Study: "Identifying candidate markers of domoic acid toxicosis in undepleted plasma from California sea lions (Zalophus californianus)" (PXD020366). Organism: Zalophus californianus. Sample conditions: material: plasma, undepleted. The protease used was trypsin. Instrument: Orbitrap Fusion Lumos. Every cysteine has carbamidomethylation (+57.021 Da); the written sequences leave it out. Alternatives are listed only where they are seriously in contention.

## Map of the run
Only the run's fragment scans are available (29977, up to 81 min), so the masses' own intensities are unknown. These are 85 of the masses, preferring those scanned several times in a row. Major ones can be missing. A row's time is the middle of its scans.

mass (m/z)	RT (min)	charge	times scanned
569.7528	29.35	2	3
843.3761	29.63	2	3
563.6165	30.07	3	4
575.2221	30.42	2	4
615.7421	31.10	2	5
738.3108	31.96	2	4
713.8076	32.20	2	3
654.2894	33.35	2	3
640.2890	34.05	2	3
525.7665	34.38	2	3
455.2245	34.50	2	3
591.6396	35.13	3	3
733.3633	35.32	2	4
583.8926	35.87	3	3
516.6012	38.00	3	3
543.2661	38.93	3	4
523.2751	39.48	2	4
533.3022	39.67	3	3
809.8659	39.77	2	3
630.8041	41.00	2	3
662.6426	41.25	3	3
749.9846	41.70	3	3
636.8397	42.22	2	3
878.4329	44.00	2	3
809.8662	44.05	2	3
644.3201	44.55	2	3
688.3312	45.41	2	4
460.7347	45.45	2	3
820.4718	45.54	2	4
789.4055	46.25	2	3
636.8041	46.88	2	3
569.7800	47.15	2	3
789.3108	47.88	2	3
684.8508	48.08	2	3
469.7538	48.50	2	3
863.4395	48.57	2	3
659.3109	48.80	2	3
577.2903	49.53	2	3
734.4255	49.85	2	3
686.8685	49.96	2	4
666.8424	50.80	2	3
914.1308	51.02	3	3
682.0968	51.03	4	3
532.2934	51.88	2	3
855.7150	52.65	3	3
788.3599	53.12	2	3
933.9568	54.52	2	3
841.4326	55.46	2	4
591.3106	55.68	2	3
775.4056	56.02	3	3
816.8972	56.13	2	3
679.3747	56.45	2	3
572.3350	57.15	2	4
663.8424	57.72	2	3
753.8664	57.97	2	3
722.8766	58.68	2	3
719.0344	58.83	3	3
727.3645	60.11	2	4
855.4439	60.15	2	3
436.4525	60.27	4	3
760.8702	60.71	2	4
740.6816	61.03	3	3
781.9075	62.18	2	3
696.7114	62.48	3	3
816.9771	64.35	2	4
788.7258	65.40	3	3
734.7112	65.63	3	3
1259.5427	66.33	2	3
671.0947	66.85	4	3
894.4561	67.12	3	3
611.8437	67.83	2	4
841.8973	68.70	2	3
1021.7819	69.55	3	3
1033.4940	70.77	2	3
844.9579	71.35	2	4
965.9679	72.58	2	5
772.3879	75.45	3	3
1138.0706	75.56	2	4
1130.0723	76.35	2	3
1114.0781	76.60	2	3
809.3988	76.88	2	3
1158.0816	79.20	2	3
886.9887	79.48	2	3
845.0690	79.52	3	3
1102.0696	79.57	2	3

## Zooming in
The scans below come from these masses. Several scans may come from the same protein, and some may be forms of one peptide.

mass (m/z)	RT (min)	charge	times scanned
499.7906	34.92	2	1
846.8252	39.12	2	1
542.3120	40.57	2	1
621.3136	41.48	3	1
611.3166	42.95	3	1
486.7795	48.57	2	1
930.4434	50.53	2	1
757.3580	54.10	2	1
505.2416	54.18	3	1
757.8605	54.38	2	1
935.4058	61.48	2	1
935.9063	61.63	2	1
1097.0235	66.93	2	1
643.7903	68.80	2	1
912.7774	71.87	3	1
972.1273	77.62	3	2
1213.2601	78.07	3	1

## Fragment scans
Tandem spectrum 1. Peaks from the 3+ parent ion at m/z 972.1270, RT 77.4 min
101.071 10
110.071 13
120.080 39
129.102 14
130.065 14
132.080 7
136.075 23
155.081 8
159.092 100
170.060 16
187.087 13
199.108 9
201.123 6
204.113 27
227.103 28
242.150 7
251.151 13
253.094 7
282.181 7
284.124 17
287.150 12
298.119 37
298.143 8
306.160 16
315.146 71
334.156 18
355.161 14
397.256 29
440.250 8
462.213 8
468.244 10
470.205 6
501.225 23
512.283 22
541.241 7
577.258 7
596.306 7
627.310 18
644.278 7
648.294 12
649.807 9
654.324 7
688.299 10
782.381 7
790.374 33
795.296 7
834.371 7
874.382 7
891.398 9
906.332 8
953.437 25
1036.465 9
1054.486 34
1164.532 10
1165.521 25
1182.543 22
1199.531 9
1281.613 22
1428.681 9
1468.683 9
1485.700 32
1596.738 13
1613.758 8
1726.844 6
Peptide call: WQWFWGPEALQGFVQTYYDDHLK [0.99]
From: Apolipoprotein C-IV (APOC4, A0A6P9FIN6)
Ion assignments: 159.092 [imm W], 315.146 [b2], 120.080 [imm F], 298.119 [b2-NH3], 1054.486 [y8], 790.374 [y6], 1485.700 [y12], 397.256 [y3], 227.103 [PE internal], 953.437 [y7], 1165.521 [y9-NH3], 136.075 [imm Y], 501.225 [b3], 1281.613 [y10], 512.283 [y4], 1182.543 [y9], 627.310 [y5], 334.156 [WF internal], 284.124 [GPE internal], 306.160 [WF-CO internal], 355.161 [GPEA internal], 129.102 [y1-H2O], 1596.738 [y13-NH3], 251.151 [HL internal], 110.071 [imm H], 648.294 [b4], 287.150 [a2], 101.071 [imm Q], 1164.532 [y9-H2O], 891.398 [b6], 1036.465 [y8-H2O], 199.108 [PE-CO internal], 1428.681 [y11], 1468.683 [b12-H2O], 155.081 [GP internal], 462.213 [QWF internal], 1613.758 [y13], 596.306 [PEALQG internal], 834.371 [b5], 242.150 [LQ internal], 253.094 [DH internal], 577.258 [WFWG internal], 1726.844 [y14], 470.205 [WGPE internal]

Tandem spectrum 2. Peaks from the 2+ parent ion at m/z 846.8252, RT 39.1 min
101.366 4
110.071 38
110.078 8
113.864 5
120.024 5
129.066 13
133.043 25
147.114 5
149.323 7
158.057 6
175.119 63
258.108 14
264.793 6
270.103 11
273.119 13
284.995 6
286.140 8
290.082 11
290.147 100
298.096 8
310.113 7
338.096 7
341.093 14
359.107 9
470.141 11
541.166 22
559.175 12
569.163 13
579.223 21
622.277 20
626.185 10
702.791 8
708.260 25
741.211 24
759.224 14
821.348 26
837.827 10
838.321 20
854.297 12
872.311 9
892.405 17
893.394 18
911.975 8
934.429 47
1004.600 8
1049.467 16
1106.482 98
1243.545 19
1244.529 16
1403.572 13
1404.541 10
Peptide call: not identified

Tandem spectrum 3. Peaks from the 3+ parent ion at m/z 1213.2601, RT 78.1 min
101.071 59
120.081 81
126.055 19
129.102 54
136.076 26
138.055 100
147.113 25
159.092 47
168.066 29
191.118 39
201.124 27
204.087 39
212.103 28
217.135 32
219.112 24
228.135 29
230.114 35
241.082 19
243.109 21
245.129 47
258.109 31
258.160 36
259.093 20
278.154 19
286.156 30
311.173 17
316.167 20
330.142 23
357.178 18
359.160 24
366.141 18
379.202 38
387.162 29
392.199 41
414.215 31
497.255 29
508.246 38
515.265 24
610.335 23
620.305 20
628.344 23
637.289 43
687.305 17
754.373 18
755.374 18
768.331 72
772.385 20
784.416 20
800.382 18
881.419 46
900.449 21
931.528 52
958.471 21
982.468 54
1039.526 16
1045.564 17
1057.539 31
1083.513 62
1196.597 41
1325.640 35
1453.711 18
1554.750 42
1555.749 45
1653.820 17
Peptide call: WVQTLSDQVQEEVLSNQVTQELTTLMEETMK [0.99]
From: Apolipoprotein E (APOE, Q7M2U7)
Ion assignments: 768.331 [y6], 1083.513 [y9], 101.071 [imm Q], 982.468 [y8], 129.102 [y1-H2O], 159.092 [imm W], 881.419 [y7], 1555.749 [y13 M+1], 637.289 [y5], 1554.750 [y13], 1196.597 [y10], 379.202 [y3], 508.246 [y4], 258.160 [a2], 230.114 [QT internal], 1325.640 [y11], 414.215 [b3], 258.109 [QE internal], 1057.539 [b9], 286.156 [b2], 497.255 [b4-H2O], 228.135 [VQ internal], 212.103 [QT-H2O internal], 201.124 [LS internal], 147.113 [y1], 359.160 [TQE internal], 515.265 [b4], 610.335 [b5-H2O], 330.142 [SNQ internal], 628.344 [b5], 958.471 [b8], 243.109 [NQ internal], 259.093 [EE internal], 241.082 [EE-H2O internal], 278.154 [y2], 357.178 [VQE internal], 1453.711 [y12], 1653.820 [y14], 1039.526 [b9-H2O]

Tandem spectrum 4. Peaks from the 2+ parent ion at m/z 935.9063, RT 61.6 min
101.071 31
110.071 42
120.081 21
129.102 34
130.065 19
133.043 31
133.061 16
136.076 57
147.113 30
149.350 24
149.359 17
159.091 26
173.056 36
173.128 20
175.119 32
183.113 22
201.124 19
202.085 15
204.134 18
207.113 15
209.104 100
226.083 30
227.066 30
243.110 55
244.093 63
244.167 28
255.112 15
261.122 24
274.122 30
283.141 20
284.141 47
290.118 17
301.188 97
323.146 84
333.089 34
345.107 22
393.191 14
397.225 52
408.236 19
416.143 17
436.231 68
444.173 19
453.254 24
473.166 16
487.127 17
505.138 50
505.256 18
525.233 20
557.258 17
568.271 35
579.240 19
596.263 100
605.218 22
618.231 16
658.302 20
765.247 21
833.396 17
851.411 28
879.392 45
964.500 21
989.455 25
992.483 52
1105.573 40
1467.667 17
Peptide call: AHNLCPWLLCGDGDQN picked at isotope +1 [0.99]
From: Apolipoprotein C-IV (APOC4, A0A6P9FIN6)
Ion assignments: 596.263 [b5], 209.104 [b2], 323.146 [b3], 436.231 [b4], 244.093 [y2-NH3], 243.110 [y2-H2O], 992.483 [b8], 397.225 [PWL internal], 879.392 [b7], 110.071 [imm H], 1105.573 [b9], 568.271 [a5], 333.089 [CGD internal], 101.071 [imm Q], 133.043 [imm C(cam)], 159.091 [imm W], 261.122 [y2], 605.218 [y6], 345.107 [GDGD internal], 765.247 [y7], 408.236 [a4], 579.240 [b5-NH3], 444.173 [CPW internal], 557.258 [LCPW internal], 416.143 [y4-NH3], 133.061 [y1]

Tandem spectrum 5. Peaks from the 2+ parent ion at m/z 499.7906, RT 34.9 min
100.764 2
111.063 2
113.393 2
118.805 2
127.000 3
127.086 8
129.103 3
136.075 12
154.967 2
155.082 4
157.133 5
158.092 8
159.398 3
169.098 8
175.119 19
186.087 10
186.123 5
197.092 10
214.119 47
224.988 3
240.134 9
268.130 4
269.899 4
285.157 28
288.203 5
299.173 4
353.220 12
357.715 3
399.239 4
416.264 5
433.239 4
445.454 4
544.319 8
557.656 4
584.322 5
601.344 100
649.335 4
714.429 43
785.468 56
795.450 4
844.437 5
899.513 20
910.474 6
Peptide call: VNALGQQLR [0.99]
From: Apolipoprotein E (APOE, Q7M2U7)
Ion assignments: 601.344 [y5], 785.468 [y7], 214.119 [b2], 714.429 [y6], 285.157 [b3], 899.513 [y8], 175.119 [y1], 197.092 [b2-NH3], 186.087 [NA internal], 158.092 [y1-NH3], 544.319 [y4], 288.203 [y2], 186.123 [a2], 416.264 [y3], 584.322 [y5-NH3], 268.130 [b3-NH3], 399.239 [y3-NH3], 299.173 [NAL internal], 357.715 [y6²⁺]

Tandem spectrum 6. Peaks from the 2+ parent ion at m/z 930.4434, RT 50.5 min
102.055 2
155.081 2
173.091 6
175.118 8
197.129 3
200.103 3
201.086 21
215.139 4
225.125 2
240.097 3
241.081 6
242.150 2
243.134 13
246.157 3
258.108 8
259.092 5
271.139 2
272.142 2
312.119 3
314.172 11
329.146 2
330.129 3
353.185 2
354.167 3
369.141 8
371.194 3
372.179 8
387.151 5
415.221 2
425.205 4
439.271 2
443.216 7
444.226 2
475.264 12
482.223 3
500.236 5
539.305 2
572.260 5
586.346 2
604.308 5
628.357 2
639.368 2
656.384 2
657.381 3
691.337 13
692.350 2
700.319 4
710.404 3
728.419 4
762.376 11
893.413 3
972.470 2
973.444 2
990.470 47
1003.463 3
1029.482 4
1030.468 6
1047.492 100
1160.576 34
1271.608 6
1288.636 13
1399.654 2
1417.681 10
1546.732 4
Peptide call: AELEEQLGPMASETQAR [0.99]
From: Apolipoprotein E (APOE, Q7M2U7)
Ion assignments: 1047.492 [y10], 990.470 [y9], 1160.576 [y11], 201.086 [b2], 1288.636 [y12], 691.337 [y6], 243.134 [EL internal], 475.264 [y4], 762.376 [y7], 314.172 [b3], 1417.681 [y13], 369.141 [EEQ-H2O internal], 175.118 [y1], 372.179 [ELE internal], 258.108 [EQ internal], 443.216 [b4], 173.091 [a2], 241.081 [EE-H2O internal], 1271.608 [y12-NH3], 1030.468 [y10-NH3], 387.151 [EEQ internal], 500.236 [LEEQ internal], 259.092 [EE internal], 572.260 [b5], 604.308 [y5], 1029.482 [y10-H2O], 425.205 [b4-H2O], 700.319 [b6], 1546.732 [y14], 215.139 [EL-CO internal], 200.103 [QA internal], 354.167 [ELE-H2O internal], 893.413 [y8], 240.097 [EQ-H2O internal], 371.194 [EQL internal], 246.157 [y2], 353.185 [EQL-H2O internal], 225.125 [EL-H2O internal], 972.470 [y9-H2O], 242.150 [QL internal], 155.081 [GP internal], 973.444 [y9-NH3], 102.055 [imm E], 415.221 [a4], 1399.654 [y13-H2O]

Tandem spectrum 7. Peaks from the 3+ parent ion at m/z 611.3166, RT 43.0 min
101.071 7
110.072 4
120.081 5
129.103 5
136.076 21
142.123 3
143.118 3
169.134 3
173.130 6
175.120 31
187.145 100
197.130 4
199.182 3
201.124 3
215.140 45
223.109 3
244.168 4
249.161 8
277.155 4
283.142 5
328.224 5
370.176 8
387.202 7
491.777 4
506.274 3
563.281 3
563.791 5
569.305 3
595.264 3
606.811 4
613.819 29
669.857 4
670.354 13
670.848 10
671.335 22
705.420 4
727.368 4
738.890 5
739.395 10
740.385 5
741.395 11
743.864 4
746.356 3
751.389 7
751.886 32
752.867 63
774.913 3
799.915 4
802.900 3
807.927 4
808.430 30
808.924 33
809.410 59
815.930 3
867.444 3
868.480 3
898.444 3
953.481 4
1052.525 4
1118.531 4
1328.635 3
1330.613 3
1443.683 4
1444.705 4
Peptide call: no confident match

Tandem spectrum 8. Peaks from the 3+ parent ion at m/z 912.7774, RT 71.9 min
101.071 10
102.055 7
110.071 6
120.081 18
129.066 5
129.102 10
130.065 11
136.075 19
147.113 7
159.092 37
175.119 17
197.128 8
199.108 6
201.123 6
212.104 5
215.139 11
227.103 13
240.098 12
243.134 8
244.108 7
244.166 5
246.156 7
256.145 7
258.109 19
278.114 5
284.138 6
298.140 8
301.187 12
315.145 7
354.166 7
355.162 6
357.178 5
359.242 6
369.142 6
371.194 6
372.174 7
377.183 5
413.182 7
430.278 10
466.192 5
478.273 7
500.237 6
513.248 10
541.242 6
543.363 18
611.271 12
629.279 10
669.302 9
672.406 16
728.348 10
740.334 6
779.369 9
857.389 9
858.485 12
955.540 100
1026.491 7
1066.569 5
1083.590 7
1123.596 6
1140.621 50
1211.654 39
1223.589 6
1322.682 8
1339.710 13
Peptide call: ELEQEVEPEAGWQAGQPWELALAR [0.99]
From: Apolipoprotein E (APOE, Q7M2U7)
Ion assignments: 955.540 [y8], 1140.621 [y10], 1211.654 [y11], 159.092 [imm W], 258.109 [EQ internal], 543.363 [y5], 175.119 [y1], 672.406 [y6], 1339.710 [y12], 227.103 [EP internal], 240.098 [EQ-H2O internal], 858.485 [y7], 611.271 [b5-H2O], 215.139 [a2], 430.278 [y4], 629.279 [b5], 101.071 [imm Q], 728.348 [b6], 669.302 [PEAGWQ internal], 857.389 [b7], 243.134 [b2], 1322.682 [y12-NH3], 298.140 [PEA internal], 315.145 [WQ internal], 256.145 [PW-CO internal], 413.182 [PWE internal], 1083.590 [y9], 478.273 [y8²⁺], 246.156 [y2], 372.174 [b3], 354.166 [b3-H2O], 102.055 [a1], 244.108 [GW internal], 284.138 [PW internal], 541.242 [QPWE internal], 1123.596 [y10-NH3], 371.194 [LEQ internal], 359.242 [y3], 355.162 [PEAG internal], 199.108 [EP-CO internal], 500.237 [b4], 357.178 [QEV internal], 1066.569 [y9-NH3], 129.066 [AG internal]

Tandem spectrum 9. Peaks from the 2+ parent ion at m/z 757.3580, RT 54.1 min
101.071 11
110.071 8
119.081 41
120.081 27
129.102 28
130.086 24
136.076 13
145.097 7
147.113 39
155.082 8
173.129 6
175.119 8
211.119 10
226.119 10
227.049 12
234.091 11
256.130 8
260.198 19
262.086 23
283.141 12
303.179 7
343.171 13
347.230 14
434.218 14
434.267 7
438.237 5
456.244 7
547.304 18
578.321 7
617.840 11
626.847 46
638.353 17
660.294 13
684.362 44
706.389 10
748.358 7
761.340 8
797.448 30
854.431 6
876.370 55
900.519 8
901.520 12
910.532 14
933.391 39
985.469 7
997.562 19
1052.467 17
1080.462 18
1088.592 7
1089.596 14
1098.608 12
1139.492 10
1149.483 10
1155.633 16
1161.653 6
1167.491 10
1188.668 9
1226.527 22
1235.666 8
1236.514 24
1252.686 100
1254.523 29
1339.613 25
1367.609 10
Peptide call: ARDWMTDGFSSLK [0.99]
From: Apolipoprotein C-III (APOC3, A0A6J2BYY4)
Ion assignments: 876.370 [b7], 147.113 [y1], 933.391 [b8], 1254.523 [b11], 129.102 [y1-H2O], 120.081 [imm F], 1339.613 [a12], 130.086 [y1-NH3], 1236.514 [b11-H2O], 1226.527 [a11], 260.198 [y2], 1080.462 [b9], 1052.467 [a9], 638.353 [y6], 347.230 [y3], 343.171 [b3], 660.294 [b5], 1139.492 [a10], 1167.491 [b10], 1149.483 [b10-H2O], 1367.609 [b12], 211.119 [b2-NH3], 761.340 [b6], 748.358 [p-H2O²⁺], 434.267 [y4], 985.469 [y9], 854.431 [y8]

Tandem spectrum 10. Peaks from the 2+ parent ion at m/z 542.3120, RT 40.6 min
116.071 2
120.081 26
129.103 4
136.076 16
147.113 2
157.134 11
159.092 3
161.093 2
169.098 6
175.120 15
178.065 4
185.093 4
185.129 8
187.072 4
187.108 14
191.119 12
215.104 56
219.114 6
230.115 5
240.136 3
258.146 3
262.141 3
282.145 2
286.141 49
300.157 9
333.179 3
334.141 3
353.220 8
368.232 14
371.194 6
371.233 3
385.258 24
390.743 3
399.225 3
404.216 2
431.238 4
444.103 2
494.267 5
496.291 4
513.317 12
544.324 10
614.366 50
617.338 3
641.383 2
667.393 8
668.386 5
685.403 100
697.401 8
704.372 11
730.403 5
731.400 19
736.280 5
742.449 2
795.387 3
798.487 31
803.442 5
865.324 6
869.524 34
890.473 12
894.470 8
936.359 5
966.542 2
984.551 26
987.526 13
Peptide call: VDALATQPLR [0.99]
From: Apolipoprotein E (APOE, Q7M2U7)
Ion assignments: 685.403 [y6], 215.104 [b2], 614.366 [y5], 286.141 [b3], 869.524 [y8], 798.487 [y7], 984.551 [y9], 385.258 [y3], 175.120 [y1], 187.108 [a2], 368.232 [y3-NH3], 513.317 [y4], 157.134 [AL-CO internal], 300.157 [DAL internal], 667.393 [y6-H2O], 185.129 [AL internal], 371.194 [DALA internal], 230.115 [TQ internal], 496.291 [y4-NH3], 187.072 [DA internal], 371.233 [a4], 399.225 [b4], 258.146 [a3], 390.743 [y7-H2O²⁺], 966.542 [y9-H2O]

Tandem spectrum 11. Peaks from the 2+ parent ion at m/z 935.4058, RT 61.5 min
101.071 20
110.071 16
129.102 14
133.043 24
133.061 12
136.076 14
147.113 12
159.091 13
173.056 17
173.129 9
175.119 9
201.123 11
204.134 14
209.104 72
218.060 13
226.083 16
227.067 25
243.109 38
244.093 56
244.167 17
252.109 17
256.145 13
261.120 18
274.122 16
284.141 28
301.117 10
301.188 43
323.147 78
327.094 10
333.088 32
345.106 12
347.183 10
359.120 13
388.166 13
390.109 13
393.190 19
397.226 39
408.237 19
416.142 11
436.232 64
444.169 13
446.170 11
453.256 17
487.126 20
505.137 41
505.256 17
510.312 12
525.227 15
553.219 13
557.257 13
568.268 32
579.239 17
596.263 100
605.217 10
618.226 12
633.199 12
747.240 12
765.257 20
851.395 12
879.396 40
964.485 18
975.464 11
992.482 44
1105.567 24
Peptide call: AHNLCPWLLCGDGDQN [0.99]
From: Apolipoprotein C-IV (APOC4, A0A6P9FIN6)
Ion assignments: 596.263 [b5], 323.147 [b3], 209.104 [b2], 436.232 [b4], 244.093 [y2-NH3], 992.482 [b8], 879.396 [b7], 397.226 [PWL internal], 243.109 [y2-H2O], 333.088 [CGD internal], 568.268 [a5], 284.141 [PW internal], 1105.567 [b9], 133.043 [imm C(cam)], 765.257 [y7], 101.071 [imm Q], 408.237 [a4], 261.120 [y2], 964.485 [a8], 579.239 [b5-NH3], 173.056 [GD internal], 252.109 [HN internal], 274.122 [LC internal], 110.071 [imm H], 525.227 [HNLC internal], 444.169 [CPW internal], 218.060 [CG internal], 359.120 [y3-NH3], 557.257 [LCPW internal], 388.166 [NLC internal], 390.109 [CGDG internal], 159.091 [imm W], 256.145 [PW-CO internal], 345.106 [GDGD internal], 133.061 [y1], 510.312 [PWLL internal], 747.240 [y7-H2O], 416.142 [y4-NH3], 446.170 [LCGD internal], 301.117 [GDQ internal], 605.217 [y6]

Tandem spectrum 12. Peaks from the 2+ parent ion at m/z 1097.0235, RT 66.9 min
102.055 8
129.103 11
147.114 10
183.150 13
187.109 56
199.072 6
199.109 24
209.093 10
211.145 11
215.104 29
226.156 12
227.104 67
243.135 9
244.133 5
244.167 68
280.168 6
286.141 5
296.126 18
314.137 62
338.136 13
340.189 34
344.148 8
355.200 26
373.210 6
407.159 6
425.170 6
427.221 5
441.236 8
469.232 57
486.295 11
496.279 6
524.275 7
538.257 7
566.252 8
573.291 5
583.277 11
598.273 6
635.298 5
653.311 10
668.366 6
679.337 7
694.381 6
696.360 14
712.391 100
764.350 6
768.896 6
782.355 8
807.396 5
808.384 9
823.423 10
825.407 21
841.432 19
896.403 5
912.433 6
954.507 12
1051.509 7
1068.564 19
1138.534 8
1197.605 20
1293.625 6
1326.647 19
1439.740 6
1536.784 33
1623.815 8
Peptide call: DVEPESPLEENLEPELEPK [0.99]
From: Apolipoprotein E (APOE, Q7M2U7)
Ion assignments: 712.391 [y6], 244.167 [y2], 227.104 [EP internal], 314.137 [PES internal], 469.232 [PLEE internal], 187.109 [a2], 340.189 [PLE internal], 1536.784 [y13], 215.104 [b2], 355.200 [y3-H2O], 199.109 [EP-CO internal], 1197.605 [y10], 1068.564 [y9], 1326.647 [y11], 841.432 [y7], 296.126 [PES-H2O internal], 696.360 [PLEENL internal], 183.150 [PL-CO internal], 226.156 [y2-H2O], 211.145 [PL internal], 486.295 [y4], 583.277 [PLEEN internal], 129.103 [y1-H2O], 823.423 [y7-H2O], 147.114 [y1], 209.093 [EP-H2O internal], 243.135 [LE internal], 102.055 [imm E], 1623.815 [y14], 344.148 [b3], 524.275 [PESPL internal], 694.381 [y6-H2O], 768.896 [y13²⁺], 373.210 [y3], 1439.740 [y12], 427.221 [ESPL internal]

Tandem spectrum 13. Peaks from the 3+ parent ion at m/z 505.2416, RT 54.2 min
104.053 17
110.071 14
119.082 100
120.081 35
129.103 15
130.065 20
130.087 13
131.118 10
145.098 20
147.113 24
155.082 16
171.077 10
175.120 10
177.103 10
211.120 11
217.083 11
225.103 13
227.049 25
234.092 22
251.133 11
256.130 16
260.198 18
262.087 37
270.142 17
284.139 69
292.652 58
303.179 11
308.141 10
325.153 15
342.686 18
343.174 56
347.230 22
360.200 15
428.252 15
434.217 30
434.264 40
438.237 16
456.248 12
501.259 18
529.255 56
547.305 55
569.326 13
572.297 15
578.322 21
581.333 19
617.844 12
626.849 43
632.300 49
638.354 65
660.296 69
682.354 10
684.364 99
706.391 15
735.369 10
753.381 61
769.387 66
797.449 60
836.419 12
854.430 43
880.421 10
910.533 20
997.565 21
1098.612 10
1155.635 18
The same neutral mass as scan 9, at another charge and at about the same time. Shared peaks include scan 9's b3, b5, y1, y2, y3, y4, y6 and y8.
Peptide call: ARDWMTDGFSSLK [0.99]
From: Apolipoprotein C-III (APOC3, A0A6J2BYY4)
Ion assignments: 660.296 [b5], 638.354 [y6], 753.381 [y7], 529.255 [b4], 343.174 [b3], 632.300 [a5], 854.430 [y8], 434.264 [y4], 120.081 [imm F], 147.113 [y1], 347.230 [y3], 581.333 [y5], 501.259 [a4], 260.198 [y2], 104.053 [imm M], 129.103 [y1-H2O], 130.087 [y1-NH3], 836.419 [y8-H2O], 211.120 [b2-NH3], 735.369 [y7-H2O]

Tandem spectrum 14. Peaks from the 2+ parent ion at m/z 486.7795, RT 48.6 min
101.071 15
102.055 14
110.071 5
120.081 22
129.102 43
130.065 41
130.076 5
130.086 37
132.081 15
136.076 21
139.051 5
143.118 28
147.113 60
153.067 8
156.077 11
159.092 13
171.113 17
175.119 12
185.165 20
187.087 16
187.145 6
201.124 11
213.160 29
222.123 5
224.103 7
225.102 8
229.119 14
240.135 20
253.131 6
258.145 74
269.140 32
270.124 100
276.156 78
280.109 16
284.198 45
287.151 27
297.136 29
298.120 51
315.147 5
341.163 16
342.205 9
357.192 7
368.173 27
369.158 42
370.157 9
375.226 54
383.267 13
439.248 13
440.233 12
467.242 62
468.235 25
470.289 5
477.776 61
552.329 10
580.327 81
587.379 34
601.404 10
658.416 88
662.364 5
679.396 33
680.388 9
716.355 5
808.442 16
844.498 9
Peptide call: QWAVLVEK [0.99]
From: Apolipoprotein E (APOE, Q7M2U7)
Ion assignments: 658.416 [y6], 580.327 [b5-H2O], 276.156 [y2], 258.145 [y2-H2O], 467.242 [b4-H2O], 477.776 [p-H2O²⁺], 147.113 [y1], 375.226 [y3], 298.120 [b2-NH3], 284.198 [AVL internal], 129.102 [y1-H2O], 369.158 [b3-NH3], 130.086 [y1-NH3], 587.379 [y5], 679.396 [b6-H2O], 213.160 [VL internal], 297.136 [b2-H2O], 143.118 [AV-CO internal], 287.151 [a2], 368.173 [b3-H2O], 185.165 [VL-CO internal], 171.113 [AV internal], 808.442 [b7-H2O], 101.071 [a1], 102.055 [imm E], 229.119 [VE internal], 383.267 [AVLV internal], 159.092 [imm W], 201.124 [VE-CO internal], 844.498 [y7], 342.205 [LVE internal], 357.192 [WAV internal], 315.147 [b2]

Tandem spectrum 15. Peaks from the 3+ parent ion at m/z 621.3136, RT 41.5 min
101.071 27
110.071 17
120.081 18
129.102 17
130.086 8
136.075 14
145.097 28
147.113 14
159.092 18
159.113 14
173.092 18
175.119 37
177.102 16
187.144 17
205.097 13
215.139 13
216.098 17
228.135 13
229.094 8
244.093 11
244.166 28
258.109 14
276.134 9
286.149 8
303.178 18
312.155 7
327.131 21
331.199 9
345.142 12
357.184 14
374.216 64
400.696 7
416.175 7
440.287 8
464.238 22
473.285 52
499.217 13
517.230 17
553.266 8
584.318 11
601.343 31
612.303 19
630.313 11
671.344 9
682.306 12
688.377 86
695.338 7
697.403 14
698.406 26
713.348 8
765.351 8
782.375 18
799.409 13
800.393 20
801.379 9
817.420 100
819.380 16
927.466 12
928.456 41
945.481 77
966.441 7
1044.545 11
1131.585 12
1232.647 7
Peptide call: TAQDTLTSVQESQVAQR [0.99]
From: Apolipoprotein C-III (APOC3, A0A6J2BYY4)
Ion assignments: 817.420 [y7], 688.377 [y6], 945.481 [y8], 374.216 [y3], 473.285 [y4], 928.456 [y8-NH3], 175.119 [y1], 601.343 [y5], 145.097 [a2], 101.071 [imm Q], 464.238 [y8-H2O²⁺], 327.131 [QDT-H2O internal], 800.393 [b8-H2O], 612.303 [b6-H2O], 173.092 [b2], 303.178 [y2], 517.230 [b5], 216.098 [SQ internal], 187.144 [TL-CO internal], 357.184 [y3-NH3], 258.109 [QE internal], 799.409 [y7-H2O], 215.139 [TL internal], 499.217 [b5-H2O], 228.135 [VQ internal], 1131.585 [y10], 345.142 [QDT internal], 927.466 [y8-H2O], 630.313 [b6], 584.318 [y5-NH3], 1044.545 [y9], 244.093 [QD internal], 671.344 [y6-NH3], 286.149 [y2-NH3], 713.348 [b7-H2O], 400.696 [y7-NH3²⁺], 416.175 [b4]

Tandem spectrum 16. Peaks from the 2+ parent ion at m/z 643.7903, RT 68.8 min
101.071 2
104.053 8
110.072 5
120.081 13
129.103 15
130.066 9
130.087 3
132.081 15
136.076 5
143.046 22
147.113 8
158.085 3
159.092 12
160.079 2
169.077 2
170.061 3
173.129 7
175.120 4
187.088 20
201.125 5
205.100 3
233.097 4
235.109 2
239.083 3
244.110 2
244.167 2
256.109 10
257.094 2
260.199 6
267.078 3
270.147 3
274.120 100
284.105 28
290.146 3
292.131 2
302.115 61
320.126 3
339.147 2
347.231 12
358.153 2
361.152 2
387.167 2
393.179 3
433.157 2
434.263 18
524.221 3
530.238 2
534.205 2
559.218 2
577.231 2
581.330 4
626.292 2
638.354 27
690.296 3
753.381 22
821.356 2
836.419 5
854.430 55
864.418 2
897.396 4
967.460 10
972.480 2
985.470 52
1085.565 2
Relative to scan 9, this peptide measures about 227.14 Da lighter. Shared peaks include scan 9's y1, y2, y3, y4, y6, y8 and y9. Moved by the same mass: scan 9's b5 to 433.157 (b3 here), b6 to 534.205 (b4 here).
Peptide call: DWMTDGFSSLK [0.99]
From: Apolipoprotein C-III (APOC3, A0A6J2BYY4)
Ion assignments: 274.120 [a2], 302.115 [b2], 854.430 [y8], 985.470 [y9], 284.105 [b2-H2O], 638.354 [y6], 753.381 [y7], 434.263 [y4], 129.103 [y1-H2O], 120.081 [imm F], 159.092 [imm W], 347.231 [y3], 967.460 [y9-H2O], 147.113 [y1], 104.053 [imm M], 173.129 [SL-CO internal], 260.199 [y2], 836.419 [y8-H2O], 201.125 [SL internal], 581.330 [y5], 233.097 [MT internal], 130.087 [y1-NH3], 205.100 [GF internal], 320.126 [DGF internal], 433.157 [b3], 534.205 [b4], 235.109 [FS internal], 292.131 [GFS internal]

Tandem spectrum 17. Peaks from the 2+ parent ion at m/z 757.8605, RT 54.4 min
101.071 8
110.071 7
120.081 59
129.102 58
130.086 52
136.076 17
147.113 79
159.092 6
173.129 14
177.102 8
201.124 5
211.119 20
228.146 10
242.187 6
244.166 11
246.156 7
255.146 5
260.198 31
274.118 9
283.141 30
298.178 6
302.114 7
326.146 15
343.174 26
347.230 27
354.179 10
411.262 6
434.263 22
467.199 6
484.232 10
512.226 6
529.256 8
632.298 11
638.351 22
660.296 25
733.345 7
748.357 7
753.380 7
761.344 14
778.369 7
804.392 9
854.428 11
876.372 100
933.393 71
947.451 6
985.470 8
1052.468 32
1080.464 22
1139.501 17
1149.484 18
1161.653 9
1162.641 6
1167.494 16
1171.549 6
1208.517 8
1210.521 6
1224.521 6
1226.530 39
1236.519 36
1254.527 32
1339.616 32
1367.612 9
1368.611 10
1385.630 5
Peptide call: ARDWMTDGFSSLK picked at isotope +1 [0.99]
From: Apolipoprotein C-III (APOC3, A0A6J2BYY4)
Ion assignments: 876.372 [b7], 147.113 [y1], 933.393 [b8], 120.081 [imm F], 129.102 [y1-H2O], 130.086 [y1-NH3], 1226.530 [a11], 1236.519 [b11-H2O], 1339.616 [a12], 1254.527 [b11], 1052.468 [a9], 260.198 [y2], 347.230 [y3], 343.174 [b3], 660.296 [b5], 1080.464 [b9], 434.263 [y4], 638.351 [y6], 211.119 [b2-NH3], 1149.484 [b10-H2O], 1139.501 [a10], 1167.494 [b10], 326.146 [b3-NH3], 173.129 [SL-CO internal], 761.344 [b6], 854.428 [y8], 632.298 [a5], 484.232 [y9-H2O²⁺], 228.146 [b2], 1368.611 [b12 M+1], 274.118 [DW-CO internal], 1367.612 [b12], 985.470 [y9], 529.256 [b4], 302.114 [DW internal], 753.380 [y7], 733.345 [a6], 748.357 [p-H2O²⁺], 467.199 [b8²⁺], 159.092 [imm W], 242.187 [y2-H2O], 512.226 [b4-NH3], 1171.549 [y10], 201.124 [SL internal]

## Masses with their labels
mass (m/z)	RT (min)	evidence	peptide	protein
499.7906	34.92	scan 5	VNALGQQLR	APOE
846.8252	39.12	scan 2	no label	-
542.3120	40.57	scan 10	VDALATQPLR	APOE
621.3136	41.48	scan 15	TAQDTLTSVQESQVAQR	APOC3
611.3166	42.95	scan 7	no label	-
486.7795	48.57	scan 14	QWAVLVEK	APOE
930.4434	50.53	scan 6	AELEEQLGPMASETQAR	APOE
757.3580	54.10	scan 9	ARDWMTDGFSSLK	APOC3
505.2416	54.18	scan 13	ARDWMTDGFSSLK	APOC3
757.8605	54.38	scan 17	ARDWMTDGFSSLK picked at isotope +1	APOC3
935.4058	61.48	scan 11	AHNLCPWLLCGDGDQN	APOC4
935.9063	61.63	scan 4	AHNLCPWLLCGDGDQN picked at isotope +1	APOC4
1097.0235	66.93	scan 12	DVEPESPLEENLEPELEPK	APOE
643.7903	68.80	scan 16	DWMTDGFSSLK	APOC3
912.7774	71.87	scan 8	ELEQEVEPEAGWQAGQPWELALAR	APOE
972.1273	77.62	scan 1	WQWFWGPEALQGFVQTYYDDHLK	APOC4
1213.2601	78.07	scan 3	WVQTLSDQVQEEVLSNQVTQELTTLMEETMK	APOE

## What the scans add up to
- Scans 1, 4 and 11: 2 peptides of Apolipoprotein C-IV (APOC4, A0A6P9FIN6). These scans cover residues 65-87 and 108-123 of its 123 residues.
- Scans 3, 5, 6, 8, 10, 12 and 14: 7 peptides of Apolipoprotein E (APOE, Q7M2U7). These scans cover residues 19-37, 39-62, 69-99, 106-122, 225-234, 237-245 and 305-312 of its 329 residues.
- Scans 9, 13, 15, 16 and 17: 3 peptides of Apolipoprotein C-III (APOC3, A0A6J2BYY4). These scans cover residues 42-71 of its 100 residues.